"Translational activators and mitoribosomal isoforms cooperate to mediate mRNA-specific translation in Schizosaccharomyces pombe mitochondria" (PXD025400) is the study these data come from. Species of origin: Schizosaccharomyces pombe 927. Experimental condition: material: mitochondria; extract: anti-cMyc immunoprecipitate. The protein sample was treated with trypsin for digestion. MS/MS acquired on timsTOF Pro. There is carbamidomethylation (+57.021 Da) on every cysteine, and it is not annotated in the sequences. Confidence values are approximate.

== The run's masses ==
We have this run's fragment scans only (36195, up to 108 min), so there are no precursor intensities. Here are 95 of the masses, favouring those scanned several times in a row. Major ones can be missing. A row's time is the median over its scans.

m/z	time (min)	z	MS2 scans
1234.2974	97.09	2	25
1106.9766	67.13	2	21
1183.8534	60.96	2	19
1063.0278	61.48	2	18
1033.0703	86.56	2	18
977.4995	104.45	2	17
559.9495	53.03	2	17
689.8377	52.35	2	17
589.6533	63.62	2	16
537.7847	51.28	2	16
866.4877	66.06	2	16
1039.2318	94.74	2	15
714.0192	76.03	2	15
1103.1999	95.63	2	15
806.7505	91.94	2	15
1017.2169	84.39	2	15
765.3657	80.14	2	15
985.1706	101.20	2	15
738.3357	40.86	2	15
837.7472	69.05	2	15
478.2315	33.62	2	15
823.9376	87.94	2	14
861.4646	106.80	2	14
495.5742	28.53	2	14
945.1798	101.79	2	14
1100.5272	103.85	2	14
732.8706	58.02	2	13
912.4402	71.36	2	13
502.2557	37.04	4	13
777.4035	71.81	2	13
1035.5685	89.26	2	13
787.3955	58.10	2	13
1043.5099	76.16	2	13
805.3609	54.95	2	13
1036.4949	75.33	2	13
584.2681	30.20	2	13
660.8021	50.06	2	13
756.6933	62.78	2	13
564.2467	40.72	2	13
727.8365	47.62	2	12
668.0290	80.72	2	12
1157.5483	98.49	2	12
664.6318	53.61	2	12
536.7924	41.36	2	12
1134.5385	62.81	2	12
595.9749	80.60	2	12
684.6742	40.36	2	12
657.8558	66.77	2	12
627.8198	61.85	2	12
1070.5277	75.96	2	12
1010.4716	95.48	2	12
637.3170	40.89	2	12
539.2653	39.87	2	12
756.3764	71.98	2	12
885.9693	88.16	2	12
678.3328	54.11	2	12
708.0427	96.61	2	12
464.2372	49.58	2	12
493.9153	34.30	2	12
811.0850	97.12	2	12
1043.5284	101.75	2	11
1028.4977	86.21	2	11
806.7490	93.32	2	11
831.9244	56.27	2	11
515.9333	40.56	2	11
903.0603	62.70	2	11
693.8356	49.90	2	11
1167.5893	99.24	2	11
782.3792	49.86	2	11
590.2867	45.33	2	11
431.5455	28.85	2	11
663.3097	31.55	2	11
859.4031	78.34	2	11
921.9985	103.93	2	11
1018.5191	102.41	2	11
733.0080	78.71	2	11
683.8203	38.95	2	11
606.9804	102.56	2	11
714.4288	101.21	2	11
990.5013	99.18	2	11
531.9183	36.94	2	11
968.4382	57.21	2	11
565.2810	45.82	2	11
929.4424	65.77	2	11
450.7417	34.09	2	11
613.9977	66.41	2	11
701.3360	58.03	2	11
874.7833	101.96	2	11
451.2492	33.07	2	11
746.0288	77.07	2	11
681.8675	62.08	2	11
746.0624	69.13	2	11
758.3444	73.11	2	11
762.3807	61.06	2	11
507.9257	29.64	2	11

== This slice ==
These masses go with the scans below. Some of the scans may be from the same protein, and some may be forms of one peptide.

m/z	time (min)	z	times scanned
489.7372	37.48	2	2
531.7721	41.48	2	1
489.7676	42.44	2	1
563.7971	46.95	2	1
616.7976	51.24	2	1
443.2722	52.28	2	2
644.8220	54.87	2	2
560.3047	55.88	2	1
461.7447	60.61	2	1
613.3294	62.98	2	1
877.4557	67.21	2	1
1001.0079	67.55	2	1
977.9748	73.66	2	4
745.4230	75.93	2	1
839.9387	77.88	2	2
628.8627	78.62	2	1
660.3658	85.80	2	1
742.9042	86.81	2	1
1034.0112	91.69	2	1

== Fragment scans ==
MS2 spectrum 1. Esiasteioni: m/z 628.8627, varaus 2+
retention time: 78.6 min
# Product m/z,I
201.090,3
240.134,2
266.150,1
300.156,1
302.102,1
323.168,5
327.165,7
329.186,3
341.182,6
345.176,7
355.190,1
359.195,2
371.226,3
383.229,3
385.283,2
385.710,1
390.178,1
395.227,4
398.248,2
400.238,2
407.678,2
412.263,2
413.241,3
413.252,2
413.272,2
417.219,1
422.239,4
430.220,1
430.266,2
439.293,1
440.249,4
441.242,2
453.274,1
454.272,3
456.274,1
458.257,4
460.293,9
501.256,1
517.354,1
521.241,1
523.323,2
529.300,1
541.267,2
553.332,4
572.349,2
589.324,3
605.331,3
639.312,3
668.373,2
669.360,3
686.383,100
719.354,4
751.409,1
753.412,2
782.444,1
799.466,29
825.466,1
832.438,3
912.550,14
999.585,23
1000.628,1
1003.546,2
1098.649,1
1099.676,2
Proposed peptides: {"SAVSLLPELTAR": 0.99}
From: Protein sly1 (sly1, O74534)
Annotated peaks:
460.293  y4+
589.324  y5+ +E
686.383  y6+ +P
799.466  y7+ +L
400.238  y7++
912.550  y8+ +L
999.585  y9+ +S
1098.649  y10+ +V
345.176  b4+
458.257  b5+ +L
668.373  y6-H2O+
669.360  y6-NH3+
782.444  y7-NH3+
240.134  b3-H2O+
327.165  b4-H2O+
440.249  b5-H2O+
553.332  b6-H2O+
430.266  a5+
371.226  internal-AVSL
413.272  internal-VSLL

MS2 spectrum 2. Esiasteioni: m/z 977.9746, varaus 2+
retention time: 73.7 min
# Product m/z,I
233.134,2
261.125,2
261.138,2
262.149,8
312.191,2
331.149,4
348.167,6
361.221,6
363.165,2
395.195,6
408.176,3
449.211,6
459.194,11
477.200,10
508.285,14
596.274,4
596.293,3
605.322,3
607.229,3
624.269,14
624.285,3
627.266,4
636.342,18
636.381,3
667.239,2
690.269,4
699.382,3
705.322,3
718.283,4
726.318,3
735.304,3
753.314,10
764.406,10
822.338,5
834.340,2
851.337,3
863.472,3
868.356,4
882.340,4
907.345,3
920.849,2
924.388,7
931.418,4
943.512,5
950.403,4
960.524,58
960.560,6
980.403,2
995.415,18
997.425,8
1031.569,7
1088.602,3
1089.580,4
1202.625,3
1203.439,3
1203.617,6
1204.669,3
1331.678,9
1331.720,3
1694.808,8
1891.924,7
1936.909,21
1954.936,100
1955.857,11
Proposed peptides: {"M[+15.9949]LSEFENGAPVQQFVSR": 0.99}
From: Probable dolichyl pyrophosphate Man9GlcNAc2 alpha-1,3-glucosyltransferase (alg6, O43053)
Annotated peaks:
262.149  y2+ +SR
361.221  y3+ +V
508.285  y4+ +F
636.342  y5+ +Q
764.406  y6+ +Q
863.472  y7+ +V
960.524  y8+ +P
1031.569  y9+ +A
1088.602  y10+ +G
1202.625  y11+ +N
1331.678  y12+ +E
1694.808  y15+ +SEF
261.125  b2+ +M[+15.9949]L
477.200  b4+ +SE
624.269  b5+ +F
753.314  b6+ +E
924.388  b8+ +NG
995.415  b9+ +A
943.512  y8-NH3+
459.194  b4-H2O+
735.304  b6-H2O+
907.345  b8-NH3+
931.418  b9-CH4SO+
233.134  a2+
596.274  a5+
1954.936  prec+
699.382  internal-PVQQFV

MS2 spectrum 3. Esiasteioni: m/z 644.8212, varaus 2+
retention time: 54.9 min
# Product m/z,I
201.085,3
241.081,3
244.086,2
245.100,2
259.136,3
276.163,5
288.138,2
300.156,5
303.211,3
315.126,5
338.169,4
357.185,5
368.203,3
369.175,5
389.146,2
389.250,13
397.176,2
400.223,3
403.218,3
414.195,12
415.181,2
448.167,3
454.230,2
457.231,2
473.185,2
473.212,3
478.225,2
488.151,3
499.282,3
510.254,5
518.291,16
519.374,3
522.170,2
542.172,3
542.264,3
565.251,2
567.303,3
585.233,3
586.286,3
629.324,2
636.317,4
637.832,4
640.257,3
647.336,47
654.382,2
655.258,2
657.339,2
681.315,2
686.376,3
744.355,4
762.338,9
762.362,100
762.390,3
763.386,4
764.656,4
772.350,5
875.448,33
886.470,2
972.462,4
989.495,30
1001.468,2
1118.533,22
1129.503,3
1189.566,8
Proposed peptides: {"VAENIDEELTR": 0.99}
From: Protein sly1 (sly1, O74534)
Annotated peaks:
276.163  y2+ +TR
389.250  y3+ +L
518.291  y4+ +E
647.336  y5+ +E
762.362  y6+ +D
875.448  y7+ +I
989.495  y8+ +N
1118.533  y9+ +E
1189.566  y10+ +A
300.156  b3+ +VAE
414.195  b4+ +N
259.136  y2-NH3+
629.324  y5-H2O+
744.355  y6-H2O+
972.462  y8-NH3+
586.286  y10-H2O++
397.176  b4-NH3+
510.254  b5-NH3+
636.317  prec-NH3++
201.085  internal-AE

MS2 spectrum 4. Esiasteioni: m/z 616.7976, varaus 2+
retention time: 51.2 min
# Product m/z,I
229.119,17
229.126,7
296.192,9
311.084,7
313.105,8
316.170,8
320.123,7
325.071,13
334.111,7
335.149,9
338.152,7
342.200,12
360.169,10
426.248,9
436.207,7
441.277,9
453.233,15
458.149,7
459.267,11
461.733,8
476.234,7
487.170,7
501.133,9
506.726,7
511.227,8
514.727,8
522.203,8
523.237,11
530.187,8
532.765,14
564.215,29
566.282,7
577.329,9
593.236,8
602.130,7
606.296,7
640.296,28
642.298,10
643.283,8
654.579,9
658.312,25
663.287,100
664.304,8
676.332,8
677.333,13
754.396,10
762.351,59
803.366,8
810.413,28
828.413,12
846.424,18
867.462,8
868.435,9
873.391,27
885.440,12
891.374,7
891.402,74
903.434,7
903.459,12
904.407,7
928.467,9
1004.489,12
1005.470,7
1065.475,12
Proposed peptides: {"EVIEVVCNDR": 0.99}
From: Intermembrane lipid transfer protein vps1302 (vps1302, O42926)
Annotated peaks:
564.215  y4+
663.287  y5+ +V
762.351  y6+ +V
891.402  y7+ +E
1004.489  y8+ +I
229.119  b2+ +EV
342.200  b3+ +I
873.391  y7-H2O+
453.233  b4-H2O+

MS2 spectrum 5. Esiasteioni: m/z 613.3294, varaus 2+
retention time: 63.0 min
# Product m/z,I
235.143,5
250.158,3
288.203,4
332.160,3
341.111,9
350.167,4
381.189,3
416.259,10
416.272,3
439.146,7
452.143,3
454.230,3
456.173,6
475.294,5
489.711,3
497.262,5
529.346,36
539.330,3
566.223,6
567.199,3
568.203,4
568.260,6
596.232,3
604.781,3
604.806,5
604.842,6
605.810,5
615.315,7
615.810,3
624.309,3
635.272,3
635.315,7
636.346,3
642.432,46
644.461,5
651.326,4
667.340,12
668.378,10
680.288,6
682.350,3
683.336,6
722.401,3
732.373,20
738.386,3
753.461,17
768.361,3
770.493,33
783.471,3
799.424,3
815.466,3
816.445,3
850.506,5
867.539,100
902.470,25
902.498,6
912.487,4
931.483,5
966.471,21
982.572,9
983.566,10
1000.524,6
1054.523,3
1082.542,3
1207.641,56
Proposed peptides: {"QDDPQLLQLR": 0.99}
From: Intermembrane lipid transfer protein vps1302 (vps1302, O42926)
Annotated peaks:
288.203  y2+ +LR
416.259  y3+ +Q
529.346  y4+ +L
642.432  y5+ +L
770.493  y6+ +Q
867.539  y7+ +P
982.572  y8+ +D
456.173  b4+
753.461  y6-NH3+
850.506  y7-NH3+
341.111  b3-H2O+
439.146  b4-NH3+
566.223  b5-H2O+
567.199  b5-NH3+
680.288  b6-NH3+
604.806  prec-NH3++
454.230  internal-DPQL

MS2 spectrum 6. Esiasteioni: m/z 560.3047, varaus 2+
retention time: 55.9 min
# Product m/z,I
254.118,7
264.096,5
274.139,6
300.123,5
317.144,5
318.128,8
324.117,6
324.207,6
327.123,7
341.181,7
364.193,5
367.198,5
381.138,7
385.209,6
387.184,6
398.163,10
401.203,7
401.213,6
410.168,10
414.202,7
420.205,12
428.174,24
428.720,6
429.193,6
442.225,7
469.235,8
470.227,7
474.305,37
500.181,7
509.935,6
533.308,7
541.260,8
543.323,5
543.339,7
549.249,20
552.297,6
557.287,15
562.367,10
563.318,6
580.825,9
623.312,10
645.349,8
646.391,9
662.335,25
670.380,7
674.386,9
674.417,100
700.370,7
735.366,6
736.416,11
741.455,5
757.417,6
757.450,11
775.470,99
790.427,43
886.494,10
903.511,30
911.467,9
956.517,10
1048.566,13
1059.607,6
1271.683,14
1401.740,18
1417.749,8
Proposed peptides: {"AGSETISSVLR": 0.90}
From: Protein sly1 (sly1, O74534)
Annotated peaks:
474.305  y4+
674.417  y6+ +IS
775.470  y7+ +T
1048.566  y10+ +GSE
543.323  y5-H2O+
757.450  y7-H2O+
886.494  y8-H2O+
428.174  b5-H2O+
541.260  b6-H2O+
274.139  internal-SSV
318.128  internal-SET

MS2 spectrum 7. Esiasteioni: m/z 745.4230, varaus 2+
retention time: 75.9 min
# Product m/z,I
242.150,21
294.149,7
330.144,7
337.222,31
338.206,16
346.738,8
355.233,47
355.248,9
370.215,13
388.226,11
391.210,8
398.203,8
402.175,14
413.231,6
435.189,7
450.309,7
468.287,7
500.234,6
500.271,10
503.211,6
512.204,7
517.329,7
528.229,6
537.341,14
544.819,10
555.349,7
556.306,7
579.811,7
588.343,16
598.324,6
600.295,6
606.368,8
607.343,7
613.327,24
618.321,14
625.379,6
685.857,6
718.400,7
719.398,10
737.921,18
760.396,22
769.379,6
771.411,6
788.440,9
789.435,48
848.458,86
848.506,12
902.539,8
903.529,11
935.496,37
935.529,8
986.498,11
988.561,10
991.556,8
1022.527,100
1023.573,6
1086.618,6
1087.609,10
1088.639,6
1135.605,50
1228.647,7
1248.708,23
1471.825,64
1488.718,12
Proposed peptides: {"QIILSSPYSIVNR": 0.99}
From: Intermembrane lipid transfer protein vps1302 (vps1302, O42926)
Annotated peaks:
388.226  y3+ +VNR
588.343  y5+ +SI
848.458  y7+ +PY
935.496  y8+ +S
1022.527  y9+ +S
1135.605  y10+ +L
1248.708  y11+ +I
242.150  b2+ +QI
355.233  b3+ +I
555.349  b5+ +LS
337.222  b3-H2O+
338.206  b3-NH3+
450.309  b4-H2O+
537.341  b5-H2O+
435.189  internal-SSPY

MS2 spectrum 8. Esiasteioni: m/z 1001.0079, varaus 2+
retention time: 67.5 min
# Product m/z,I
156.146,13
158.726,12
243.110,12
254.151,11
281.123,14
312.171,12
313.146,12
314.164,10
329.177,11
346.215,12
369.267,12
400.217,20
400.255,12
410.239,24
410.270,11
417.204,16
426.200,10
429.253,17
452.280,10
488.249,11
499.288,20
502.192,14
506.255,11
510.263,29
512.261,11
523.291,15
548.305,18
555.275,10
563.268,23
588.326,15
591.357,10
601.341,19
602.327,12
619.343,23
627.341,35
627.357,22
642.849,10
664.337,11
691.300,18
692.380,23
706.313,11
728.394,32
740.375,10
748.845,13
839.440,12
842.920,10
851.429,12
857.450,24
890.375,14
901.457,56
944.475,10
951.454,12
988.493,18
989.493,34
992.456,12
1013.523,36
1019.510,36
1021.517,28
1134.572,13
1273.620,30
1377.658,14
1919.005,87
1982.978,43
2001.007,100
Proposed peptides: {"VQTVAQTEGVSPLQLCDR": 0.90}
From: Probable methionine--tRNA ligase, mitochondrial (SPAC27E2.06c, O14000)
Annotated peaks:
563.268  y4+
901.457  y7+ +PLQ
988.493  y8+ +S
1273.620  y11+ +EGV
329.177  b3+ +VQT
499.288  b5+ +VA
627.341  b6+ +Q
728.394  b7+ +T
857.450  b8+ +E
1013.523  b10+ +GV
410.239  b4-H2O+
839.440  b8-H2O+
2001.007  prec+
400.217  internal-QTVA

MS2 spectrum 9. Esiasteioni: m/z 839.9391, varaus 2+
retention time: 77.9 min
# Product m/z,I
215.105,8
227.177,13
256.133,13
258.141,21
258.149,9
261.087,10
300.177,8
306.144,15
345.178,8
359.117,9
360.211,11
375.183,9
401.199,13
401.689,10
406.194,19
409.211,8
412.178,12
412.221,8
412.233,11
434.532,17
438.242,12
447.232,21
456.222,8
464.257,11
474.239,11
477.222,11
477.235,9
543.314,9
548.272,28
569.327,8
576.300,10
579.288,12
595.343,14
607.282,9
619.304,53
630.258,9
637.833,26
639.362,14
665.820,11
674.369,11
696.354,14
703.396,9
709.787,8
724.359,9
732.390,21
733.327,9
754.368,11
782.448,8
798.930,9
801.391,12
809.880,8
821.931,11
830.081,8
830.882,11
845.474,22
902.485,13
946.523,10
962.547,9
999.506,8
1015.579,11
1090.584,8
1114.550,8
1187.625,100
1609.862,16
Proposed peptides: {"SVAFSPGSTLLAAAGDSK": 0.99}
From: Meiotic recombination protein rec14 (rec14, Q09150)
Annotated peaks:
406.194  y4+
477.235  y5+ +A
548.272  y6+ +A
619.304  y7+ +A
732.390  y8+ +L
845.474  y9+ +L
946.523  y10+ +T
1090.584  y12+ +GS
1187.625  y13+ +P
637.833  y14++ +S
258.149  b3+ +SVA
474.239  b5-H2O+
306.144  internal-AFS
569.327  internal-PGSTLL

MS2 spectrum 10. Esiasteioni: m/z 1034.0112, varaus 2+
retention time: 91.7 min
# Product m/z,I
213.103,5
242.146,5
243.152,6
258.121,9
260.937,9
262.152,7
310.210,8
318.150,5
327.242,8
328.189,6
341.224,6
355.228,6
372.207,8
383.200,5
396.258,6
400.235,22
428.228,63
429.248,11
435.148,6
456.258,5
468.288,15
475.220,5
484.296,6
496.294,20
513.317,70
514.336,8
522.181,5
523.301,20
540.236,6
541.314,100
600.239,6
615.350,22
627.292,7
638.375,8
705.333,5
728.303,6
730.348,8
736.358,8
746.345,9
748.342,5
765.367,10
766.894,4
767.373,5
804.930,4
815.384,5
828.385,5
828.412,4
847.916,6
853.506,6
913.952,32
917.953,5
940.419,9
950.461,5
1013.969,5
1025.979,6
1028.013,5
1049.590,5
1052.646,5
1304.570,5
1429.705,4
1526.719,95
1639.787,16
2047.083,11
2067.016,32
Proposed peptides: {"GLAWIPGTDLGYSDNFVNK": 0.90}
From: Alkali-sensitive linkage protein 1 (asl1, Q09788)
Annotated peaks:
736.358  y6+
1526.719  y14+
1639.787  y15+ +I
242.146  b3+ +GLA
428.228  b4+ +W
541.314  b5+ +I
638.375  b6+ +P
627.292  y11-H2O++
523.301  b5-H2O+
400.235  a4+
513.317  a5+
2067.016  prec+

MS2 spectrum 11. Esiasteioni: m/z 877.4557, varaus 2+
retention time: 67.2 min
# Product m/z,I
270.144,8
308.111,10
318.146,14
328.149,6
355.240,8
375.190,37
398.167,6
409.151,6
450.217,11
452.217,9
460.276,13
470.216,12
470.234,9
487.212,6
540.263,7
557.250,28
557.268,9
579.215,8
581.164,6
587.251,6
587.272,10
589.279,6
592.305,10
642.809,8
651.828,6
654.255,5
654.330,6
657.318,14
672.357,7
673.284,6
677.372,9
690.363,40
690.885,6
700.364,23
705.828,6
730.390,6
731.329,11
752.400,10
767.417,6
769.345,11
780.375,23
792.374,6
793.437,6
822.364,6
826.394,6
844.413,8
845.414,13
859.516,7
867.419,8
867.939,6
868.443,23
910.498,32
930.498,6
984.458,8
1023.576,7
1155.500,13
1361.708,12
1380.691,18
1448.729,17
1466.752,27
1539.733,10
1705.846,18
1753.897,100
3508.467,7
Proposed peptides: {"SSLSPGDSLPILHTDSK": 0.90}
From: Intermembrane lipid transfer protein vps1302 (vps1302, O42926)
Annotated peaks:
450.217  y4+
587.272  y5+ +H
700.364  y6+ +L
910.498  y8+ +PI
1023.576  y9+ +L
690.363  y13++
1466.752  y14+ +S
375.190  b4+
731.329  b8+
844.413  b9+ +L
1361.708  y13-H2O+
1448.729  y14-H2O+
270.144  b3-H2O+
826.394  b9-H2O+
868.443  prec-H2O++
1753.897  prec+

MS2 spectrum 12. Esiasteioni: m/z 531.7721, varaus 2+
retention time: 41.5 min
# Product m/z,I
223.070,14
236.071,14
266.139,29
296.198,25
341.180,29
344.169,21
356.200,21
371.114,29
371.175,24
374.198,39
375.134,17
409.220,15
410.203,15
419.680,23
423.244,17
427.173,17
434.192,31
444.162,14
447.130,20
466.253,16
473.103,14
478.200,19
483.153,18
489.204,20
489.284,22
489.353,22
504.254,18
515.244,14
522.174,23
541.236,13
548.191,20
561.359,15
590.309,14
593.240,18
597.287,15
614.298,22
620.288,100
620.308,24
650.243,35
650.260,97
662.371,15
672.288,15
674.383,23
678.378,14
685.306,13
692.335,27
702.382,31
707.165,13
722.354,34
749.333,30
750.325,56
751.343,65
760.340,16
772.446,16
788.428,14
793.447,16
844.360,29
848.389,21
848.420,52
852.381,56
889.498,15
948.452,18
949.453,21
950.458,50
Proposed peptides: {"ITVESVDDGK": 0.90}
From: Protein sly1 (sly1, O74534)
Annotated peaks:
434.192  y4+
620.288  y6+ +SV
749.333  y7+ +E
848.389  y8+ +V
949.453  y9+ +T
515.244  y5-H2O+
296.198  b3-H2O+

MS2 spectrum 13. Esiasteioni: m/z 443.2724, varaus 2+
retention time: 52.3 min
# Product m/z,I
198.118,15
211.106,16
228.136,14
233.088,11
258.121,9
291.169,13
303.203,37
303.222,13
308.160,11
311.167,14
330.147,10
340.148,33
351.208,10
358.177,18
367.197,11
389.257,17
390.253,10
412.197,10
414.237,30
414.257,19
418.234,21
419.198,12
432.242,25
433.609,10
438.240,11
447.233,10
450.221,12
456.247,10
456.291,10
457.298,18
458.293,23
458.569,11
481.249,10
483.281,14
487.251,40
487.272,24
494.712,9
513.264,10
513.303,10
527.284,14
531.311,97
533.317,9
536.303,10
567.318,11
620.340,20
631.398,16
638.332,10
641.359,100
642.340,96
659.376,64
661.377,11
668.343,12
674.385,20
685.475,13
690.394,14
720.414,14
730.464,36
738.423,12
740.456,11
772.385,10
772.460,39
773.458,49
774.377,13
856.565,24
Proposed peptides: {"LLQVEVGK": 0.95}
From: Intermembrane lipid transfer protein vps1302 (vps1302, O42926)
Annotated peaks:
303.203  y3+ +VGK
432.242  y4+ +E
531.311  y5+ +V
659.376  y6+ +Q
772.460  y7+ +L
414.237  y4-H2O+
513.303  y5-H2O+
641.359  y6-H2O+
642.340  y6-NH3+
456.247  internal-QVEV

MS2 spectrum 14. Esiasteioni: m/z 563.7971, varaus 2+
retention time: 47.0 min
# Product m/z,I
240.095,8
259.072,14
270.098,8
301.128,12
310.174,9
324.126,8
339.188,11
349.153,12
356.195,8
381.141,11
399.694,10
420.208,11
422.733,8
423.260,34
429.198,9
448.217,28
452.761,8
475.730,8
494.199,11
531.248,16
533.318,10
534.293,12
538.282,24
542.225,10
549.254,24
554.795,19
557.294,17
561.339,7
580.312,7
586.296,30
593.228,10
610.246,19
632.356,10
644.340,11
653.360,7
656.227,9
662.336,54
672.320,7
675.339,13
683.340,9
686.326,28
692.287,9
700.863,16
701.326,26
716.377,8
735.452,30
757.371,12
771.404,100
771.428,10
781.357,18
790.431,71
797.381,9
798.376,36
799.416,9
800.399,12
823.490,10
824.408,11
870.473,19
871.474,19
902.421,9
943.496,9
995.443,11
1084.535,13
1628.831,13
Proposed peptides: {"QQVGYQIYK": 0.99}
From: Intermembrane lipid transfer protein vps1302 (vps1302, O42926)
Annotated peaks:
310.174  y2+ +YK
423.260  y3+ +I
771.404  y6+ +GYQ
870.473  y7+ +V
356.195  b3+ +QQV
534.293  y4-NH3+
240.095  b2-NH3+
686.326  b6-H2O+
799.416  b7-H2O+
800.399  b7-NH3+
554.795  prec-H2O++
349.153  internal-GYQ
448.217  internal-QVGY
871.474  y7+ isotope

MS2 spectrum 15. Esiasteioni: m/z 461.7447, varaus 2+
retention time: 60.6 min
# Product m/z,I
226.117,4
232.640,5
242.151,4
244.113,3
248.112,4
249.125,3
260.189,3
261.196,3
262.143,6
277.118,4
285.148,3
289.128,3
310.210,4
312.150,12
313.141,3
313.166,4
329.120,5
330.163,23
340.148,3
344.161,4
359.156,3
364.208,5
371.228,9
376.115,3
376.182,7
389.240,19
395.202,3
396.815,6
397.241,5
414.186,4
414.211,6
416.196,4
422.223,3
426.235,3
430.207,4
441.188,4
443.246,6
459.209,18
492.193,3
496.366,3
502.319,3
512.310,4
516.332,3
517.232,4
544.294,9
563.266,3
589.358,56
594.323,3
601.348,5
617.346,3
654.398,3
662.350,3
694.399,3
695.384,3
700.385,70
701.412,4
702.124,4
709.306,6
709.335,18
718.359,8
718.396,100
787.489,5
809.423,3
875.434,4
Proposed peptides: {"GFESLELK": 0.70}
From: Probable dolichyl pyrophosphate Man9GlcNAc2 alpha-1,3-glucosyltransferase (alg6, O43053), if the peptide is right
Annotated peaks:
389.240  y3+ +ELK
502.319  y4+ +L
589.358  y5+ +S
718.396  y6+ +E
371.228  y3-H2O+
700.385  y6-H2O+
249.125  internal-FE-CO
277.118  internal-FE
459.209  internal-ESLE

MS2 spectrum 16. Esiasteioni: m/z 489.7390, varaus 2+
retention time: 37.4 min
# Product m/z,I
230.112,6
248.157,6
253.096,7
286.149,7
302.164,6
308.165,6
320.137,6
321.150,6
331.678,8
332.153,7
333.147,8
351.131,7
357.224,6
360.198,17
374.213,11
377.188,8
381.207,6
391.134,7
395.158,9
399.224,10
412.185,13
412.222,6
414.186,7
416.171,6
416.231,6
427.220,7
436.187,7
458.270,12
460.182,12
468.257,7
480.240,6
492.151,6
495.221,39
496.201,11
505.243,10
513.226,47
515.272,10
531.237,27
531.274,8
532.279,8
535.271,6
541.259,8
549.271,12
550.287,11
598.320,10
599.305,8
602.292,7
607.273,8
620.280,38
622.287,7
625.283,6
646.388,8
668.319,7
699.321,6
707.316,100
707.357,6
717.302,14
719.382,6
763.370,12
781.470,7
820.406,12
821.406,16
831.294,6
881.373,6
Proposed peptides: {"GTLSEMANR": 0.70}
From: Intermembrane lipid transfer protein vps1302 (vps1302, O42926), if the peptide is right
Annotated peaks:
360.198  y3+ +ANR
620.280  y5+ +EM
707.316  y6+ +S
820.406  y7+ +L

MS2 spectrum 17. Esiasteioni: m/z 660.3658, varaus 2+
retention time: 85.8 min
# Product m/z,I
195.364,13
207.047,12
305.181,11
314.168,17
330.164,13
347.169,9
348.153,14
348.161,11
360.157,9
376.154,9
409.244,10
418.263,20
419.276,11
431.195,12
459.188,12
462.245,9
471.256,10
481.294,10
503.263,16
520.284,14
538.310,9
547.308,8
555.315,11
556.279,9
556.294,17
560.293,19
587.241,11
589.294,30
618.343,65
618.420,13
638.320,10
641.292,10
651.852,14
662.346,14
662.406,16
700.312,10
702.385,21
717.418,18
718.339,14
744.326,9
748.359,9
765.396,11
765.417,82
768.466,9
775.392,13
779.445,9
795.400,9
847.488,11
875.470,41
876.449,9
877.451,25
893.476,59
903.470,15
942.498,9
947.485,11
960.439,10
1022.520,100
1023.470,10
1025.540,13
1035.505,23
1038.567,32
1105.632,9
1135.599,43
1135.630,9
Proposed peptides: {"ALLEQFAELASK": 0.99}
From: Protein sly1 (sly1, O74534)
Annotated peaks:
305.181  y3+ +ASK
418.263  y4+ +L
547.308  y5+ +E
618.343  y6+ +A
765.417  y7+ +F
893.476  y8+ +Q
1022.520  y9+ +E
1135.599  y10+ +L
555.315  b5+
702.385  b6+ +F
875.470  y8-H2O+
876.449  y8-NH3+
409.244  b4-H2O+
651.852  prec-NH3++
348.153  internal-FAE

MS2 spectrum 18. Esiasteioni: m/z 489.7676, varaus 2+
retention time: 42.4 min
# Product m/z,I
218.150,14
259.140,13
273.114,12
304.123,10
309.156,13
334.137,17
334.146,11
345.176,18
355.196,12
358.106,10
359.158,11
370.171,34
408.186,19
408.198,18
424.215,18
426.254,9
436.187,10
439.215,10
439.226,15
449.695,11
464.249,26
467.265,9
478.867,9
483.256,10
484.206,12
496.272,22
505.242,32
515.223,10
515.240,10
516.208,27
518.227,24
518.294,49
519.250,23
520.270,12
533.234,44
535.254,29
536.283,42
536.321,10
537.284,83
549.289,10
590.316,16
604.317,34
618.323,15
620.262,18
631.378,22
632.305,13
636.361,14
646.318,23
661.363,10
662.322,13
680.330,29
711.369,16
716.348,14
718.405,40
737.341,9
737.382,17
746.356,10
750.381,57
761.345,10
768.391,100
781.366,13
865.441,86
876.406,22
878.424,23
Proposed peptides: {"LPGTNYVSK": 0.99}
From: Intermembrane lipid transfer protein vps1302 (vps1302, O42926)
Annotated peaks:
496.272  y4+
711.369  y6+ +TN
768.391  y7+ +G
865.441  y8+ +P
483.256  b5+
646.318  b6+ +Y
750.381  y7-H2O+
424.215  y8-H2O++
618.323  a6+
370.171  internal-PGTN
533.234  internal-PGTNY
632.305  internal-PGTNYV

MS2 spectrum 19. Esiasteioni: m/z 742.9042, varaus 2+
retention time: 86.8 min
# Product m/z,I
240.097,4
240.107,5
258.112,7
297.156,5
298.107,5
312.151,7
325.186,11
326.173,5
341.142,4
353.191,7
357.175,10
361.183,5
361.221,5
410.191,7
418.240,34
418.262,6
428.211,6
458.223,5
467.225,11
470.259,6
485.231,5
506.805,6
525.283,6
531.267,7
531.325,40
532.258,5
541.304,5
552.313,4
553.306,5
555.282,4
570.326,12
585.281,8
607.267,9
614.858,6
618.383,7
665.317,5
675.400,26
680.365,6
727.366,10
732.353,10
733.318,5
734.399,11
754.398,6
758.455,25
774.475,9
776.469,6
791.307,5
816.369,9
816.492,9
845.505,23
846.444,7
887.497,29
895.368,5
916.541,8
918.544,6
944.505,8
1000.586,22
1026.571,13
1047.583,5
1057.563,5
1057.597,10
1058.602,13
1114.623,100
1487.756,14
Proposed peptides: {"EAGIGGLENIISGVR": 0.99}
From: Protein sly1 (sly1, O74534)
Annotated peaks:
418.240  y4+
531.325  y5+ +I
758.455  y7+ +NI
887.497  y8+ +E
1000.586  y9+ +L
1057.597  y10+ +G
1114.623  y11+ +G
258.112  b3+ +EAG
428.211  b5+ +IG
485.231  b6+ +G
727.366  b8+ +LE
240.097  b3-H2O+
467.225  b6-H2O+
734.399  prec-NH3++
357.175  internal-LEN
470.259  internal-LENI
1058.602  y10+ isotope

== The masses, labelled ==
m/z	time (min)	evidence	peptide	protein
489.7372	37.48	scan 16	GTLSEMANR (uncertain)	vps1302, if the peptide is right
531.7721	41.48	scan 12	ITVESVDDGK	sly1
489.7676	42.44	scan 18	LPGTNYVSK	vps1302
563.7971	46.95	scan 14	QQVGYQIYK	vps1302
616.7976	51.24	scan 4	EVIEVVCNDR	vps1302
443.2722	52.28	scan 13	LLQVEVGK	vps1302
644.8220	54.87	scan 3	VAENIDEELTR	sly1
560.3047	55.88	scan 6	AGSETISSVLR	sly1
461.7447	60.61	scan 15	GFESLELK (uncertain)	alg6, if the peptide is right
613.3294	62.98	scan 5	QDDPQLLQLR	vps1302
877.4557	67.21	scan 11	SSLSPGDSLPILHTDSK	vps1302
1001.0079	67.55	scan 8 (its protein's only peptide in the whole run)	VQTVAQTEGVSPLQLCDR	SPAC27E2.06c (rests on one peptide)
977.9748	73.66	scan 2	M[+15.9949]LSEFENGAPVQQFVSR	alg6
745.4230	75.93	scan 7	QIILSSPYSIVNR	vps1302
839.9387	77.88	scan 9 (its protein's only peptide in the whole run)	SVAFSPGSTLLAAAGDSK	rec14 (rests on one peptide)
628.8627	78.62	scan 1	SAVSLLPELTAR	sly1
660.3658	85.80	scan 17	ALLEQFAELASK	sly1
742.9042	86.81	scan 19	EAGIGGLENIISGVR	sly1
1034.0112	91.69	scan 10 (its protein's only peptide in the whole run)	GLAWIPGTDLGYSDNFVNK	asl1 (rests on one peptide)

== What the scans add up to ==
- Scans 1, 3, 6, 12, 17 and 19: 6 peptides of Protein sly1 (sly1, O74534). These scans cover residues 54-64, 128-139, 284-293, 319-329, 362-373 and 513-527 of its 639 residues.
- Scans 4, 5, 7, 11, 13, 14 and 18: 7 peptides of Intermembrane lipid transfer protein vps1302 (vps1302, O42926). These scans cover residues 1857-1869, 1872-1881, 2005-2021, 2077-2085, 2366-2373, 2517-2526 and 2682-2690 of its 3131 residues. Scan 16 may belong here too.